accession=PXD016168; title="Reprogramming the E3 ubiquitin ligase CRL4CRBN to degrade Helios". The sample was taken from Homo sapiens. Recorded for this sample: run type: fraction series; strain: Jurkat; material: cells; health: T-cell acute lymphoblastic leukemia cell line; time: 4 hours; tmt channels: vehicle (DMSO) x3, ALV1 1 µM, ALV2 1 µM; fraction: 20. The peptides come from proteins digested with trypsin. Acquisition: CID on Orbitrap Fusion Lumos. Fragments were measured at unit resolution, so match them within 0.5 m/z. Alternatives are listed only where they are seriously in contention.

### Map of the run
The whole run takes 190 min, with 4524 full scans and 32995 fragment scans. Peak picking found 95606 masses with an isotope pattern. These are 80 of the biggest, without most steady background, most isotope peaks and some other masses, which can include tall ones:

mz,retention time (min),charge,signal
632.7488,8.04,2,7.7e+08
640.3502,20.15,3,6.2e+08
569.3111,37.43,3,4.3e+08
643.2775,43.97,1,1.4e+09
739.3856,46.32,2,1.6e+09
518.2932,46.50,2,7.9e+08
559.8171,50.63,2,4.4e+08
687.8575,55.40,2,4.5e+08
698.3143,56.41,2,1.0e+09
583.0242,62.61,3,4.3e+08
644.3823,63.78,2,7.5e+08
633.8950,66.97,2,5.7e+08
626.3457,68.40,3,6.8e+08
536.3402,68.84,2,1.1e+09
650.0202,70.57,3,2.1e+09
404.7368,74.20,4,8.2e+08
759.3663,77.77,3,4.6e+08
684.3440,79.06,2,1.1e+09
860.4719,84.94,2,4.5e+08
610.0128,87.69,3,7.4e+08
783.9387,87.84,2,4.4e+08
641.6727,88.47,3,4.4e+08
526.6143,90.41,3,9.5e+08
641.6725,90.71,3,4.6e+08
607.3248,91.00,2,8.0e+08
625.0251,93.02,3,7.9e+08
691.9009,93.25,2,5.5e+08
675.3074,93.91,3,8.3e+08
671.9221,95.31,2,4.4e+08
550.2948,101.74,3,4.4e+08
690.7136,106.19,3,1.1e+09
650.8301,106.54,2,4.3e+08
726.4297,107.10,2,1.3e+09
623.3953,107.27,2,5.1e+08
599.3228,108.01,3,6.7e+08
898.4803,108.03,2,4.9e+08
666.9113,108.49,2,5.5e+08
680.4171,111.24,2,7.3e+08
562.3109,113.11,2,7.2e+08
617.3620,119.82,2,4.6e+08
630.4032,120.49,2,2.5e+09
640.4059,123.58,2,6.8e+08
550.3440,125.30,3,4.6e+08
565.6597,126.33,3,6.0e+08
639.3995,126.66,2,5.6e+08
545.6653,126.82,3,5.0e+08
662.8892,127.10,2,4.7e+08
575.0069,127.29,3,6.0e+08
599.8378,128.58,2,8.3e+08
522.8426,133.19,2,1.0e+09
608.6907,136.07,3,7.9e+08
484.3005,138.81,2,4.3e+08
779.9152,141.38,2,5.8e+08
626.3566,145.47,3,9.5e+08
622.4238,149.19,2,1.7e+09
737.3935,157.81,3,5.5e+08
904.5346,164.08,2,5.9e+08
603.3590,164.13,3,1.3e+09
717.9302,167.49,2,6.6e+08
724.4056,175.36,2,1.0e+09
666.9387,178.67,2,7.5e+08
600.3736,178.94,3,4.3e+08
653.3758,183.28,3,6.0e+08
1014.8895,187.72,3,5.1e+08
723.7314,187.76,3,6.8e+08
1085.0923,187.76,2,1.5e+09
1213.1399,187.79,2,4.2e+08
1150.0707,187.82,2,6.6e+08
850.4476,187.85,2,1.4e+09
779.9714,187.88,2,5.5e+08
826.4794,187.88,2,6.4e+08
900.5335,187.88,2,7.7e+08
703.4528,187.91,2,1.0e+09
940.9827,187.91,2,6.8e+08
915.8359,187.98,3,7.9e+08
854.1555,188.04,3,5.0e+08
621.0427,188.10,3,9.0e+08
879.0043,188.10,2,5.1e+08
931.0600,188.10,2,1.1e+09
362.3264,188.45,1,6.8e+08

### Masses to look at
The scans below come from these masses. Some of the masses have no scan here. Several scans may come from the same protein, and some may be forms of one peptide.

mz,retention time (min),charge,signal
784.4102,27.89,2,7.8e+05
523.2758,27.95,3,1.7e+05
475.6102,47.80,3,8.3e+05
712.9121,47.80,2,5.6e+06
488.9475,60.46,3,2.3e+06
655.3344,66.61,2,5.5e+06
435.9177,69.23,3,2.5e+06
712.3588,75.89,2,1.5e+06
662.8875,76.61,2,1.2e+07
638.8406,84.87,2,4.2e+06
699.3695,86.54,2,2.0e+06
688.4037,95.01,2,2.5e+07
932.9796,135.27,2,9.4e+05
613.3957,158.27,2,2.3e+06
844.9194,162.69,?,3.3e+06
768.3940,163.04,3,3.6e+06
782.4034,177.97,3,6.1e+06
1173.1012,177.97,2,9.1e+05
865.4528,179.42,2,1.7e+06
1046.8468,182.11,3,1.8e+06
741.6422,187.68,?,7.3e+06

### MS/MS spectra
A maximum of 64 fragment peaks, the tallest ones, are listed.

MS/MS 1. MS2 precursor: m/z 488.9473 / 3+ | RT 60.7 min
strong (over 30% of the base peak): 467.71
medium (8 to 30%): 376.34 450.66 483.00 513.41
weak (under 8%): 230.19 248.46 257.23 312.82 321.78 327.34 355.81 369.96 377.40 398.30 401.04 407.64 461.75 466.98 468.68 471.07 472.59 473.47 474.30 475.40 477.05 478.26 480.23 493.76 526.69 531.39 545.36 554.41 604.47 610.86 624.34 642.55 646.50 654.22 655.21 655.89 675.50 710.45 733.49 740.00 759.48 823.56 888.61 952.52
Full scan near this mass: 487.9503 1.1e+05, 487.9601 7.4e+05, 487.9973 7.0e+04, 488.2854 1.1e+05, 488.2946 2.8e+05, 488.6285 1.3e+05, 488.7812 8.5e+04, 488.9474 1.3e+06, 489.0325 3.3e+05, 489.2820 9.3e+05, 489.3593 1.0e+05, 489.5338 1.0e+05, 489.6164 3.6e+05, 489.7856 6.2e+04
Suggested sequence: [TMT6plex]-LYM[Oxidation]GLEHK[TMT6plex] 0.95
From: N-lysine methyltransferase SMYD2 (SMYD2, Q9NRG4)
Assignments: 257.23: y2(2+) | 321.78: y3(2+) | 376.34: y1 | 377.40: y1 iso1 | 467.71: b6-H2O(2+) | 483.00: p-H2O(3+) | 513.41: y2 | 545.36: b7(2+) | 642.55: y3 | 710.45: b4 | 823.56: b5 | 952.52: b6

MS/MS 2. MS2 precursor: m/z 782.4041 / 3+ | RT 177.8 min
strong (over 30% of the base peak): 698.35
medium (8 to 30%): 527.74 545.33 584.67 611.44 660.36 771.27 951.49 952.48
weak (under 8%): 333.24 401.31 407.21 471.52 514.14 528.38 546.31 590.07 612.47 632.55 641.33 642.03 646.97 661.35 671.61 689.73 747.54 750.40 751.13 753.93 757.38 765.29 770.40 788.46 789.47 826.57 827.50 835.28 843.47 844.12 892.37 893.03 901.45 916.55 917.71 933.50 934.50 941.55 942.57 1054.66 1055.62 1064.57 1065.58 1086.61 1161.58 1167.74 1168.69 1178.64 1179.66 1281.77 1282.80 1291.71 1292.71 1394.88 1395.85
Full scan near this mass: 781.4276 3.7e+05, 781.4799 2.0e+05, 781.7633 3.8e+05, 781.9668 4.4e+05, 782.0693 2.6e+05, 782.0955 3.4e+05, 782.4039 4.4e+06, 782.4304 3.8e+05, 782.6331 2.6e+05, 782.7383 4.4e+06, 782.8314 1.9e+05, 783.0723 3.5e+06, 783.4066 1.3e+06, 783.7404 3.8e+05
Suggested sequence: [TMT6plex]-GNPLSQDILNLYQDPDGTR 0.99
From: CCR4-NOT transcription complex subunit 6-like (CNOT6L, Q96LI5)
Assignments: 333.24: y3 | 401.31: b2 | 527.74: b8(2+) | 545.33: y5 | 546.31: y5 iso1 | 584.67: b9(2+) | 590.07: y10(2+) | 611.44: b4 | 612.47: b4 iso1 | 660.36: y6 | 661.35: y6 iso1 | 698.35: b11(2+) or b5 | 941.55: b7 | 942.57: b7 iso1 | 951.49: y8 | 952.48: y8 iso1 | 1054.66: b8 | 1055.62: b8 iso1 | 1064.57: y9 | 1065.58: y9 iso1 | 1167.74: b9 | 1168.69: b9 iso1 | 1178.64: y10 | 1281.77: b10 | 1291.71: y11 | 1394.88: b11

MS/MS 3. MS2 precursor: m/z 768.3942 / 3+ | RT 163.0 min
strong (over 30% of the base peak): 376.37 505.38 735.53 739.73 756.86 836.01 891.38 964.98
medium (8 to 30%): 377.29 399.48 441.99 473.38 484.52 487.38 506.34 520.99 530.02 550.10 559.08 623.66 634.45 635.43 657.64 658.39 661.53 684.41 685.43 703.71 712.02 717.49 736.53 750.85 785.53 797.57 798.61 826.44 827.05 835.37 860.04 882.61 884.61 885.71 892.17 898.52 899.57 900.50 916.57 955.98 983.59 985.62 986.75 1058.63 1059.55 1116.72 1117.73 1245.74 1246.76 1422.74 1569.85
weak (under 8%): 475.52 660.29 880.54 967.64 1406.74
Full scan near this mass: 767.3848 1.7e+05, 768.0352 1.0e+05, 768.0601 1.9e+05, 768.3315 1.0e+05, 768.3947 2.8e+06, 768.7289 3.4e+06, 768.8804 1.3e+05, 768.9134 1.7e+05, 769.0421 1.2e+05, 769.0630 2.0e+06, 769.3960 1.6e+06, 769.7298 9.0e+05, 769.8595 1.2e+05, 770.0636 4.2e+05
Suggested sequence: [TMT6plex]-VLQNLSTMEC[Carbamidomethyl]YTEEK[TMT6plex] 0.99
From: Kinesin-like protein KIF21B (KIF21B, O75037)
Assignments: 376.37: y1 | 377.29: y1 iso1 | 399.48: b5(2+) | 484.52: b7-H2O(2+) | 487.38: y2-H2O | 505.38: y2 | 506.34: y2 iso1 | 530.02: y6(2+) | 550.10: b8-H2O(2+) | 559.08: b8(2+) | 623.66: b9(2+) | 634.45: y3 | 635.43: y3 iso1 | 660.29: y8(2+) | 684.41: b4 | 703.71: b10(2+) | 717.49: y4-H2O | 735.53: y4 | 736.53: y4 iso1 | 797.57: b5 | 826.44: b12-H2O(2+) | 835.37: b12(2+) | 880.54: y5-H2O | 884.61: b6 | 891.38: b13-H2O(2+) | 898.52: y5 | 967.64: b7-H2O | 985.62: b7 | 1058.63: y6 | 1116.72: b8 | 1245.74: b9

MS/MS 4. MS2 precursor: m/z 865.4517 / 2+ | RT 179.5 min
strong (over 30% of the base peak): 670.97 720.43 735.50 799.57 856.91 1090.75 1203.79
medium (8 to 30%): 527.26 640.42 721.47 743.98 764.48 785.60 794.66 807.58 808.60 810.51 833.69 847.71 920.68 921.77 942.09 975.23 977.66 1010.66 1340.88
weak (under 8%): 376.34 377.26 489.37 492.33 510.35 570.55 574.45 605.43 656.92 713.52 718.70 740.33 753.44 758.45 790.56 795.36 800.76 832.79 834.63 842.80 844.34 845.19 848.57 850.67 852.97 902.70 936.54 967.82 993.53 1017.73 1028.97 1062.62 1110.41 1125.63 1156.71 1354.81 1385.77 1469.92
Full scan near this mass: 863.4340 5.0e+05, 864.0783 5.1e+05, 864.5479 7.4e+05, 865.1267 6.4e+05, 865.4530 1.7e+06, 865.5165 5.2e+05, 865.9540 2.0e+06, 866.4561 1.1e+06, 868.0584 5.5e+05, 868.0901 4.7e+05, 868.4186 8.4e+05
Suggested sequence: [TMT6plex]-DFIDSLGLLHEQN 0.99
From: Eukaryotic translation initiation factor 3 subunit M (EIF3M, Q7L2H7)
Assignments: 492.33: b2 | 510.35: y4-NH3 | 527.26: y4 | 605.43: b3 | 640.42: y5 | 670.97: b10(2+) | 720.43: b4 | 721.47: b4 iso1 | 735.50: b11(2+) | 753.44: y6 | 799.57: b12(2+) | 807.58: b5 | 810.51: y7 | 856.91: p-H2O(2+) | 902.70: b6-H2O | 920.68: b6 | 921.77: b6 iso1 | 977.66: b7 | 993.53: y9-NH3 | 1010.66: y9 | 1090.75: b8 | 1125.63: y10 | 1203.79: b9 | 1340.88: b10 | 1385.77: y12 | 1469.92: b11

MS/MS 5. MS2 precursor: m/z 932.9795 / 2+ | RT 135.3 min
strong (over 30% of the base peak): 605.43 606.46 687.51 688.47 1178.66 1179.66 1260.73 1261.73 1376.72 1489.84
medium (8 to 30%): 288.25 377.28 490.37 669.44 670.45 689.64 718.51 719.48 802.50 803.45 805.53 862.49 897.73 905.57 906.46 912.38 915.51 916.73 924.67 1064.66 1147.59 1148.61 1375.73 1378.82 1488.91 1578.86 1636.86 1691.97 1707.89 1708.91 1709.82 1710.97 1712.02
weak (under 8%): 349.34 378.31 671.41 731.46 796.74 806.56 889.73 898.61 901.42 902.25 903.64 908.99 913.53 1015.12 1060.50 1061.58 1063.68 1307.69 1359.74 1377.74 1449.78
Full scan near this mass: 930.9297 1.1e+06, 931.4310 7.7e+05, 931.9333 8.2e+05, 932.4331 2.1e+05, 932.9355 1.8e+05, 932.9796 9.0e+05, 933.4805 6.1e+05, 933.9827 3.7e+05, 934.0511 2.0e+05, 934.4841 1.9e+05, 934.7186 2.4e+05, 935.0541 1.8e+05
Suggested sequence: [TMT6plex]-FIDISEEDQAAELR 0.99
From: Eukaryotic translation initiation factor 3 subunit M (EIF3M, Q7L2H7)
Assignments: 288.25: y2 | 349.34: a1 | 377.28: b1 | 378.31: b1 iso1 | 490.37: b2 | 605.43: b3 | 606.46: b3 iso1 | 669.44: y6-H2O | 670.45: y6-NH3 | 671.41: y6-NH3 iso1 | 687.51: y6 | 718.51: b4 | 719.48: b4 iso1 | 802.50: y7 | 803.45: y7 iso1 | 805.53: b5 | 1060.50: y9 | 1063.68: b7 | 1147.59: y10 | 1178.66: b8 | 1260.73: y11 | 1359.74: b10-H2O | 1375.73: y12 | 1377.74: b10 | 1488.91: y13

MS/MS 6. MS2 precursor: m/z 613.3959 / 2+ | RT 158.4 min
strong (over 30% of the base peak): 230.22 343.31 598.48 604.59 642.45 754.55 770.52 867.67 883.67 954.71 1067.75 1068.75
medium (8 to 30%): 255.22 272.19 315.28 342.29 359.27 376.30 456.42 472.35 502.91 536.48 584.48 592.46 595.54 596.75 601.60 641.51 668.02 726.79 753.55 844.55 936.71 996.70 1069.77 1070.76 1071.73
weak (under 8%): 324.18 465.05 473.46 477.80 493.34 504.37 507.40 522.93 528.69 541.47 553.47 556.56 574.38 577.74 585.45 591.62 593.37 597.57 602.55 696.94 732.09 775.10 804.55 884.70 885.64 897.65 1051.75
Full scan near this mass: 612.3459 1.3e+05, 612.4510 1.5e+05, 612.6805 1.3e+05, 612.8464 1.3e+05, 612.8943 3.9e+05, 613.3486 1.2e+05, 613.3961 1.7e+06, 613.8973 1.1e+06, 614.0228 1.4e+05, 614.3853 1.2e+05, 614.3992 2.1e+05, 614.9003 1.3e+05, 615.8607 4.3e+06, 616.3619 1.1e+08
Suggested sequence: [TMT6plex]-ILQGLLSPR 0.99
From: Serine/threonine-protein kinase SIK3 (SIK3, Q9Y2K2)
Assignments: 255.22: y2-NH3 | 272.19: y2 | 315.28: a1 | 342.29: y3-NH3 | 343.31: b1 | 359.27: y3 | 456.42: b2 | 472.35: y4 | 556.56: a3 | 584.48: b3 | 604.59: p-H2O(2+) | 641.51: b4 | 642.45: y6 | 753.55: y7-NH3 | 754.55: b5 | 770.52: y7 | 867.67: b6 | 883.67: y8 | 884.70: y8 iso1 | 936.71: b7-H2O | 954.71: b7 | 1051.75: b8

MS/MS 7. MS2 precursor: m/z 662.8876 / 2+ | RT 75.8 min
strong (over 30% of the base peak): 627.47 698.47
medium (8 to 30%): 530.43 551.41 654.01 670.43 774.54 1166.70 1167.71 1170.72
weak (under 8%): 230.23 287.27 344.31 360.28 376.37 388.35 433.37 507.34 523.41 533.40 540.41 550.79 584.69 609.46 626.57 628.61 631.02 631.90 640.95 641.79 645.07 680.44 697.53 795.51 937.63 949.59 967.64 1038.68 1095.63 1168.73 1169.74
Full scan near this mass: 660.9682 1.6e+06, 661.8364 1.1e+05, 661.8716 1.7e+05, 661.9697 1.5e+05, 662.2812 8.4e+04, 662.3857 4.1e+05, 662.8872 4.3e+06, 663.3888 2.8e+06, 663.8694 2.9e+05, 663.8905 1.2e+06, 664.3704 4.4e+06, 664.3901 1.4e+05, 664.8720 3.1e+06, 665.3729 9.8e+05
Suggested sequence: [TMT6plex]-GTYFPPGK[TMT6plex] 0.99
From: Probable ATP-dependent RNA helicase DDX46 (DDX46, Q7L014)
Assignments: 287.27: b1 | 360.28: a2 | 376.37: y1 | 388.35: b2 | 433.37: y2 | 523.41: a3 | 530.43: y3 | 533.40: b3-H2O | 551.41: b3 | 609.46: y4-H2O | 627.47: y4 | 628.61: y4 iso1 | 654.01: p-H2O(2+) | 670.43: a4 | 680.44: b4-H2O | 698.47: b4 | 774.54: y5 | 795.51: b5 | 937.63: y6 | 949.59: b7 | 1038.68: y7

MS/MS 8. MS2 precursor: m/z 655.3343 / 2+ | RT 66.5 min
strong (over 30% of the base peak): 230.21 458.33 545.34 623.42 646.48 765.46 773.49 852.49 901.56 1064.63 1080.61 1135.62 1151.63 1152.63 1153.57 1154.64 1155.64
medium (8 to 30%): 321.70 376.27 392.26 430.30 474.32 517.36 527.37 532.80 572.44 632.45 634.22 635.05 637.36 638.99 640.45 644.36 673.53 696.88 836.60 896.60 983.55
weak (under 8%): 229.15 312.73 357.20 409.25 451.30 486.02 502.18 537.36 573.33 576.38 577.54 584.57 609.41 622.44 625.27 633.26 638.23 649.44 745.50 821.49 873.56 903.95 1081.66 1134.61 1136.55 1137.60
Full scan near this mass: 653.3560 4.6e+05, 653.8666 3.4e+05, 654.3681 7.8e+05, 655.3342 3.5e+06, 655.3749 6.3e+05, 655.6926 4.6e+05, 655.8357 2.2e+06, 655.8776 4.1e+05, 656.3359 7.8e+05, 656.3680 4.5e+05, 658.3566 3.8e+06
Suggested sequence: [TMT6plex]-PMSPMQYAR 0.99
From: Influenza virus NS1A-binding protein (IVNS1ABP, Q9Y6Y0)
Assignments: 229.15: y2-NH3 | 392.26: y3-NH3 | 409.25: y3 | 430.30: a2 | 458.33: b2 | 517.36: a3 | 527.37: b3-H2O | 537.36: y4 | 545.34: b3 | 646.48: p-H2O(2+) | 745.50: a5 | 765.46: y6 | 773.49: b5 | 852.49: y7 | 873.56: a6 | 901.56: b6 | 983.55: y8 | 1064.63: b7 | 1135.62: b8 | 1136.55: b8 iso1

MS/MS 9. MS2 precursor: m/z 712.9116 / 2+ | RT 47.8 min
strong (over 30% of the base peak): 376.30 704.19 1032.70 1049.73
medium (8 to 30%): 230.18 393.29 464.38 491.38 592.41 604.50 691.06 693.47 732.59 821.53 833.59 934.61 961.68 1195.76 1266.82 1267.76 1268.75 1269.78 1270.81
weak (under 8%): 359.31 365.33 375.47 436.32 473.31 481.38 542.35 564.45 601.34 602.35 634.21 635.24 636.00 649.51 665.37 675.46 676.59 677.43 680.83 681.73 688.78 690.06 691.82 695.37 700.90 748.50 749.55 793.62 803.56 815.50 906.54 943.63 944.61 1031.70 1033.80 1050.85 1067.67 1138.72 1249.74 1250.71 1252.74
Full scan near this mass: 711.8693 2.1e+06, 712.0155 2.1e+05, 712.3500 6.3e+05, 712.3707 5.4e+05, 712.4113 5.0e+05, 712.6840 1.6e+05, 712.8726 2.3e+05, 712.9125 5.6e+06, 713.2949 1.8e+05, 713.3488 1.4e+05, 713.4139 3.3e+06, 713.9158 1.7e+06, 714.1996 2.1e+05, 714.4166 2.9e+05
Suggested sequence: [TMT6plex]-YAQTQLDK[TMT6plex] 0.99
From: Beclin-1 (BECN1, Q14457)
Assignments: 365.33: a1 | 376.30: y1 | 393.29: b1 | 436.32: a2 | 464.38: b2 | 491.38: y2 | 564.45: a3 | 592.41: b3 | 604.50: y3 | 675.46: b4-H2O | 676.59: b4-NH3 | 677.43: b4-NH3 iso1 | 693.47: b4 | 704.19: p-H2O(2+) | 732.59: y4 | 803.56: b5-H2O | 821.53: b5 | 833.59: y5 | 934.61: b6 | 943.63: y6-H2O | 944.61: y6-NH3 | 961.68: y6 | 1032.70: y7 | 1033.80: y7 iso1 | 1049.73: b7 | 1050.85: b7 iso1

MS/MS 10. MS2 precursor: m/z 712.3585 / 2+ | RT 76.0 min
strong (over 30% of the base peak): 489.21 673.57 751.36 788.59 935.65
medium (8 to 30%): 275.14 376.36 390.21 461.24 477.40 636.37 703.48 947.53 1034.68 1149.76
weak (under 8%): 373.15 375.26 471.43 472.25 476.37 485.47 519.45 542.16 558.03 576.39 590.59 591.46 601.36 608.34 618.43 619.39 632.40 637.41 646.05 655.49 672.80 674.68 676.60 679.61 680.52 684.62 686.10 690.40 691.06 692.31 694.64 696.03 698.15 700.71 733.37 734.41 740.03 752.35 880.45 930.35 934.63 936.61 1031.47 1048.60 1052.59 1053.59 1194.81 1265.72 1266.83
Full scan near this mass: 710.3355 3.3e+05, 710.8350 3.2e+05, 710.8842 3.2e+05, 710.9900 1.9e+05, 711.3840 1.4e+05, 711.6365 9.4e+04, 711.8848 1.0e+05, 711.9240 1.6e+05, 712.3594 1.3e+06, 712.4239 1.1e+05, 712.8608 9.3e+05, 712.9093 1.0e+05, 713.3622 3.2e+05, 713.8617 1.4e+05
Suggested sequence: NC[Carbamidomethyl]DVFDPVTK[TMT6plex] 0.99
From: Influenza virus NS1A-binding protein (IVNS1ABP, Q9Y6Y0)
Assignments: 275.14: b2 | 373.15: b3-NH3 | 376.36: y1 | 390.21: b3 | 461.24: a4 | 472.25: b4-NH3 | 477.40: y2 | 489.21: b4 | 576.39: y3 | 608.34: a5 | 618.43: b5-H2O | 619.39: b5-NH3 | 636.37: b5 | 637.41: b5 iso1 | 673.57: y4 | 674.68: y4 iso1 | 703.48: p-H2O(2+) | 733.37: b6-H2O | 734.41: b6-NH3 | 751.36: b6 | 752.35: b6 iso1 | 788.59: y5 | 935.65: y6 | 936.61: y6 iso1 | 947.53: b8 | 1031.47: b9-NH3 | 1034.68: y7 | 1048.60: b9 | 1149.76: y8

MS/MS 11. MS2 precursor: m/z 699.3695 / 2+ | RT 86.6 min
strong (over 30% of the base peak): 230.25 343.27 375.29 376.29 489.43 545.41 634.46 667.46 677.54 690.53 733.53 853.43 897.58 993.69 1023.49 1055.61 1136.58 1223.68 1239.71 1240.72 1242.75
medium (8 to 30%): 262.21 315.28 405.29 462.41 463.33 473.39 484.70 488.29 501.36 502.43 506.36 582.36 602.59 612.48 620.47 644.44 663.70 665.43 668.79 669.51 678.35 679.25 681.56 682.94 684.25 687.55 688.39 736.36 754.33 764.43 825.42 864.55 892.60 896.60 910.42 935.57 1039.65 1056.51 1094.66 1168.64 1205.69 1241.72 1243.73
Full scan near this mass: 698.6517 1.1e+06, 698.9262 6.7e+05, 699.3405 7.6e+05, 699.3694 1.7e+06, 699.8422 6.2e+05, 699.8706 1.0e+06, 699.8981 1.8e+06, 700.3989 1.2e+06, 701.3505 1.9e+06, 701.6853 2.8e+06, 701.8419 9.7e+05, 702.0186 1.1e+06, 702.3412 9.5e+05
Suggested sequence: [TMT6plex]-LYQVMETER 0.99
From: Serine/threonine-protein kinase SIK3 (SIK3, Q9Y2K2)
Assignments: 315.28: a1 | 343.27: b1 | 405.29: y3 | 488.29: b2-H2O | 506.36: b2 | 634.46: b3 | 665.43: y5 | 690.53: p-H2O(2+) | 733.53: b4 | 764.43: y6 | 864.55: b5 | 892.60: y7 | 993.69: b6 | 1055.61: y8 | 1056.51: y8 iso1 | 1094.66: b7 | 1205.69: b8-H2O | 1223.68: b8

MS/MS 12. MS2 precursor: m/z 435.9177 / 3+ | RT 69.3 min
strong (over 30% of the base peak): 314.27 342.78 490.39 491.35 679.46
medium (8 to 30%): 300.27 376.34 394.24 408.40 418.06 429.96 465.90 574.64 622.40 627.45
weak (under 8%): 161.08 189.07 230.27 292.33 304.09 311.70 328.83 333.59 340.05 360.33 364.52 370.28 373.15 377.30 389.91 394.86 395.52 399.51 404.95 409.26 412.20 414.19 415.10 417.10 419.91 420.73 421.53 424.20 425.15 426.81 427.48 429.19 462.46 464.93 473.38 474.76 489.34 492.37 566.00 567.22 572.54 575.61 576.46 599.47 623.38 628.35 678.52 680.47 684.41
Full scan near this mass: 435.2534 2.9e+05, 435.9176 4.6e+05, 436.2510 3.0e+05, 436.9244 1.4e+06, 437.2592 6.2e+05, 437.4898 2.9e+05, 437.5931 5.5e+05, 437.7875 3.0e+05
Suggested sequence: [TMT6plex]-LFHGMDK[TMT6plex] 0.98
From: Eukaryotic translation initiation factor 3 subunit M (EIF3M, Q7L2H7)
Assignments: 314.27: b3(2+) | 342.78: b4(2+) | 376.34: y1 | 377.30: y1 iso1 | 408.40: b5(2+) | 429.96: p-H2O(3+) | 462.46: a2 | 465.90: b6(2+) | 490.39: b2 | 491.35: y2 | 492.37: y2 iso1 | 599.47: a3 | 622.40: y3 | 623.38: y3 iso1 | 627.45: b3 | 628.35: b3 iso1 | 679.46: y4 | 680.47: y4 iso1 | 684.41: b4

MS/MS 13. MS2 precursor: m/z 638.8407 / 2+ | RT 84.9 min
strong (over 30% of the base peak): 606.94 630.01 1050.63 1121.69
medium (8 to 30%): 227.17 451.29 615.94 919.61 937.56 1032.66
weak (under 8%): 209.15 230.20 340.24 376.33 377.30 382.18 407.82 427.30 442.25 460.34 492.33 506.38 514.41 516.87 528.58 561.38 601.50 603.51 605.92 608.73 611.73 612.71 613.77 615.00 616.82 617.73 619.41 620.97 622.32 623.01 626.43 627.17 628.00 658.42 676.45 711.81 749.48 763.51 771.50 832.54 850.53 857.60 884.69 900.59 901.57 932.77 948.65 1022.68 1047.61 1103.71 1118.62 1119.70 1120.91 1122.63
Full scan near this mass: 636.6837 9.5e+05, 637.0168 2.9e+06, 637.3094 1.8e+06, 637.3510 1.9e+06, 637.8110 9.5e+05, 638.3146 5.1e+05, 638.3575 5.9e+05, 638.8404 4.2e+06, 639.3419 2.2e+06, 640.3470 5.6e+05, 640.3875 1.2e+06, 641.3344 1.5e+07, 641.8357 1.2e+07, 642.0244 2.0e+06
Suggested sequence: [TMT6plex]-FELGSSSIAH 0.99
From: Endoplasmic reticulum aminopeptidase 1 (ERAP1, Q9NZ08)
Assignments: 209.15: y2-H2O | 227.17: y2 | 340.24: y3 | 427.30: y4 | 506.38: b2 | 619.41: b3 | 630.01: p-H2O(2+) | 676.45: b4 | 763.51: b5 | 771.50: y8 | 832.54: b6-H2O | 850.53: b6 | 900.59: y9 | 919.61: b7-H2O | 937.56: b7 | 1022.68: a8 | 1032.66: b8-H2O | 1050.63: b8 | 1103.71: b9-H2O | 1121.69: b9 | 1122.63: b9 iso1

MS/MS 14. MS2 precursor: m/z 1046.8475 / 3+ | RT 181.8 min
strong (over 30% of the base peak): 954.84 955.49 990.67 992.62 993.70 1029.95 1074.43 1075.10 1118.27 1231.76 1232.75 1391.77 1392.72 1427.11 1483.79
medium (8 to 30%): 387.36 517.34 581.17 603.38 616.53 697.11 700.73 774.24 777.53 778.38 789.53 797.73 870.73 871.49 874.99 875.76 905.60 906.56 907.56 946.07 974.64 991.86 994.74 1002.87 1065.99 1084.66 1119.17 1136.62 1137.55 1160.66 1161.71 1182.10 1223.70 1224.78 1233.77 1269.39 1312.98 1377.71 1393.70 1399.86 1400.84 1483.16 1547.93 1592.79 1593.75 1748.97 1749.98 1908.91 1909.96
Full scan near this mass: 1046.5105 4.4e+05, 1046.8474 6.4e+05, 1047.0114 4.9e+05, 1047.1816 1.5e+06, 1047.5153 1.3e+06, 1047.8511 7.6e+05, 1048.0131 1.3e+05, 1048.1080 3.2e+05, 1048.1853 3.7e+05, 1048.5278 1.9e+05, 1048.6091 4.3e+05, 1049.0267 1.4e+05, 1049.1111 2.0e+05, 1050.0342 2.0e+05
Suggested sequence: [TMT6plex]-SPYSLGASPAAPAFGGSPASSMEDASEVIR 0.90
From: Kinesin-like protein KIF21B (KIF21B, O75037)
Assignments: 387.36: y3 | 603.38: y5 | 616.53: b11(2+) | 774.24: b14(2+) | 777.53: b5 | 778.38: b5 iso1 | 789.53: y7 | 870.73: y17(2+) | 905.60: b7 | 906.56: b7 iso1 | 954.84: y19(2+) | 974.64: b8-H2O | 992.62: b8 | 1074.43: y22(2+) | 1136.62: y10 | 1137.55: y10 iso1 | 1160.66: b10 | 1161.71: b10 iso1 | 1223.70: y11 | 1231.76: b11 | 1391.77: y13 | 1399.86: b13 | 1483.16: b29(2+) | 1592.79: y16 | 1593.75: y16 iso1

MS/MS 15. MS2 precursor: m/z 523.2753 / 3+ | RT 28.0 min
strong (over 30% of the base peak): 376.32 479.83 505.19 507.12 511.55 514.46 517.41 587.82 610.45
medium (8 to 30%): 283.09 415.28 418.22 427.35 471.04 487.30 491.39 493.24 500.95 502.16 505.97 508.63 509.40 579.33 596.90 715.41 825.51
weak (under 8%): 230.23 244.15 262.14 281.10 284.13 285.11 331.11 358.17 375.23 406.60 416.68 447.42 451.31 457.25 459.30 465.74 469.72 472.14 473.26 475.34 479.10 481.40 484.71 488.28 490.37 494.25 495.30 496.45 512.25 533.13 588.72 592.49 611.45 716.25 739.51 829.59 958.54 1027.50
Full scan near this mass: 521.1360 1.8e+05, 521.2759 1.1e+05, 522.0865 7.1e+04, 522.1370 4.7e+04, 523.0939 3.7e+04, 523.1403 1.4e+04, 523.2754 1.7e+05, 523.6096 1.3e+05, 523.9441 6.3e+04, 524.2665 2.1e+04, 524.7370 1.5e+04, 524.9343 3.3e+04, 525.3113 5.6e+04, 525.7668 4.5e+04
Suggested sequence: [TMT6plex]-QDGGQNESFK[TMT6plex] 0.99
From: Probable ATP-dependent RNA helicase DDX46 (DDX46, Q7L014)
Assignments: 376.32: y1 | 415.28: b6(2+) | 418.22: y5-H2O(2+) | 427.35: y5(2+) | 471.04: b7-H2O(2+) | 473.26: b2 | 479.83: b7(2+) | 491.39: y6(2+) | 502.16: a3 | 512.25: b3-H2O | 514.46: b8-H2O(2+) | 517.41: p-H2O(3+) | 587.82: b9-H2O(2+) | 592.49: y3-H2O | 596.90: b9(2+) or y9-H2O(2+) | 610.45: y3 | 611.45: y3 iso1 | 715.41: b5 | 716.25: b5 iso1 | 739.51: y4 | 829.59: b6 | 958.54: b7 | 1027.50: b8-H2O

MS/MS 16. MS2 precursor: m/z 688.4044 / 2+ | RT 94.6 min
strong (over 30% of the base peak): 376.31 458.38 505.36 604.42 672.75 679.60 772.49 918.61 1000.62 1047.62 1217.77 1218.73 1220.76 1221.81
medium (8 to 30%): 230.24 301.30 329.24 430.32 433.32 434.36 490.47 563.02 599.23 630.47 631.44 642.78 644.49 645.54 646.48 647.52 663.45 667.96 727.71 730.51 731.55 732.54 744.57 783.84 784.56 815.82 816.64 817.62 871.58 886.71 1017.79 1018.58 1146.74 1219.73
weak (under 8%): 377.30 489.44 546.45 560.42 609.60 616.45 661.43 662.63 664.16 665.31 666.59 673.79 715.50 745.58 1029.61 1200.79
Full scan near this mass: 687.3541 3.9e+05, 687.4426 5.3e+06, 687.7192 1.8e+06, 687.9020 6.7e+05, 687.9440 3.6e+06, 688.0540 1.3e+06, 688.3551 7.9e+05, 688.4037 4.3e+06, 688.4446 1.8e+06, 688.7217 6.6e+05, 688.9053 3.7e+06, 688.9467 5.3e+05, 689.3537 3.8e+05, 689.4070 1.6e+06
Suggested sequence: [TMT6plex]-VEWQVEK[TMT6plex] 0.99
From: GTPase IMAP family member 5 (GIMAP5, Q96F15)
Assignments: 301.30: a1 | 329.24: b1 | 376.31: y1 | 377.30: y1 iso1 | 430.32: a2 | 458.38: b2 | 505.36: y2 | 604.42: y3 | 616.45: a3 | 644.49: b3 | 645.54: b3 iso1 | 679.60: p-H2O(2+) | 715.50: y4-NH3 | 732.54: y4 | 772.49: b4 | 871.58: b5 | 918.61: y5 | 1000.62: b6 | 1029.61: y6-H2O | 1047.62: y6

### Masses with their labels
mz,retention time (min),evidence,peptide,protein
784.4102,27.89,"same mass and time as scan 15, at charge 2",[TMT6plex]-QDGGQNESFK[TMT6plex],DDX46
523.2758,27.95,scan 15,[TMT6plex]-QDGGQNESFK[TMT6plex],DDX46
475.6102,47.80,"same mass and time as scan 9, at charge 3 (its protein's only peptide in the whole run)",[TMT6plex]-YAQTQLDK[TMT6plex],BECN1 (rests on one peptide)
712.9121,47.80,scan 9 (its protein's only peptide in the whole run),[TMT6plex]-YAQTQLDK[TMT6plex],BECN1 (rests on one peptide)
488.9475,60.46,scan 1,[TMT6plex]-LYM[Oxidation]GLEHK[TMT6plex],SMYD2
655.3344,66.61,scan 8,[TMT6plex]-PMSPMQYAR,IVNS1ABP
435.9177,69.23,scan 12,[TMT6plex]-LFHGMDK[TMT6plex],EIF3M
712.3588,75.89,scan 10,NC[Carbamidomethyl]DVFDPVTK[TMT6plex],IVNS1ABP
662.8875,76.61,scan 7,[TMT6plex]-GTYFPPGK[TMT6plex],DDX46
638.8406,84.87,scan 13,[TMT6plex]-FELGSSSIAH,ERAP1
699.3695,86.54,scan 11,[TMT6plex]-LYQVMETER,SIK3
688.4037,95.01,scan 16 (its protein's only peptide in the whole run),[TMT6plex]-VEWQVEK[TMT6plex],GIMAP5 (rests on one peptide)
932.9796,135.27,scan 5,[TMT6plex]-FIDISEEDQAAELR,EIF3M
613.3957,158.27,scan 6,[TMT6plex]-ILQGLLSPR,SIK3
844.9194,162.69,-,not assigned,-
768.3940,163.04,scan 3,[TMT6plex]-VLQNLSTMEC[Carbamidomethyl]YTEEK[TMT6plex],KIF21B
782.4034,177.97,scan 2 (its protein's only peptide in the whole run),[TMT6plex]-GNPLSQDILNLYQDPDGTR,CNOT6L (rests on one peptide)
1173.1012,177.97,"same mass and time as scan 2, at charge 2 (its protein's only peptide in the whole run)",[TMT6plex]-GNPLSQDILNLYQDPDGTR,CNOT6L (rests on one peptide)
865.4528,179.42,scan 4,[TMT6plex]-DFIDSLGLLHEQN,EIF3M
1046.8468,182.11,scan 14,[TMT6plex]-SPYSLGASPAAPAFGGSPASSMEDASEVIR,KIF21B
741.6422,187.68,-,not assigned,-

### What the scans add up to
- Scans 3 and 14: 2 peptides of Kinesin-like protein KIF21B (KIF21B, O75037). These scans cover residues 513-542 and 688-702 of its 1637 residues.
- Scans 4, 5 and 12: 3 peptides of Eukaryotic translation initiation factor 3 subunit M (EIF3M, Q7L2H7). These scans cover residues 6-19, 109-115 and 261-273 of its 374 residues.
- Scans 6 and 11: 2 peptides of Serine/threonine-protein kinase SIK3 (SIK3, Q9Y2K2). These scans cover residues 128-136 and 968-976 of its 1321 residues.
- Scans 7 and 15: 2 peptides of Probable ATP-dependent RNA helicase DDX46 (DDX46, Q7L014). These scans cover residues 921-930 and 970-977 of its 1031 residues.
- Scans 8 and 10: 2 peptides of Influenza virus NS1A-binding protein (IVNS1ABP, Q9Y6Y0). These scans cover residues 350-358 and 481-490 of its 642 residues.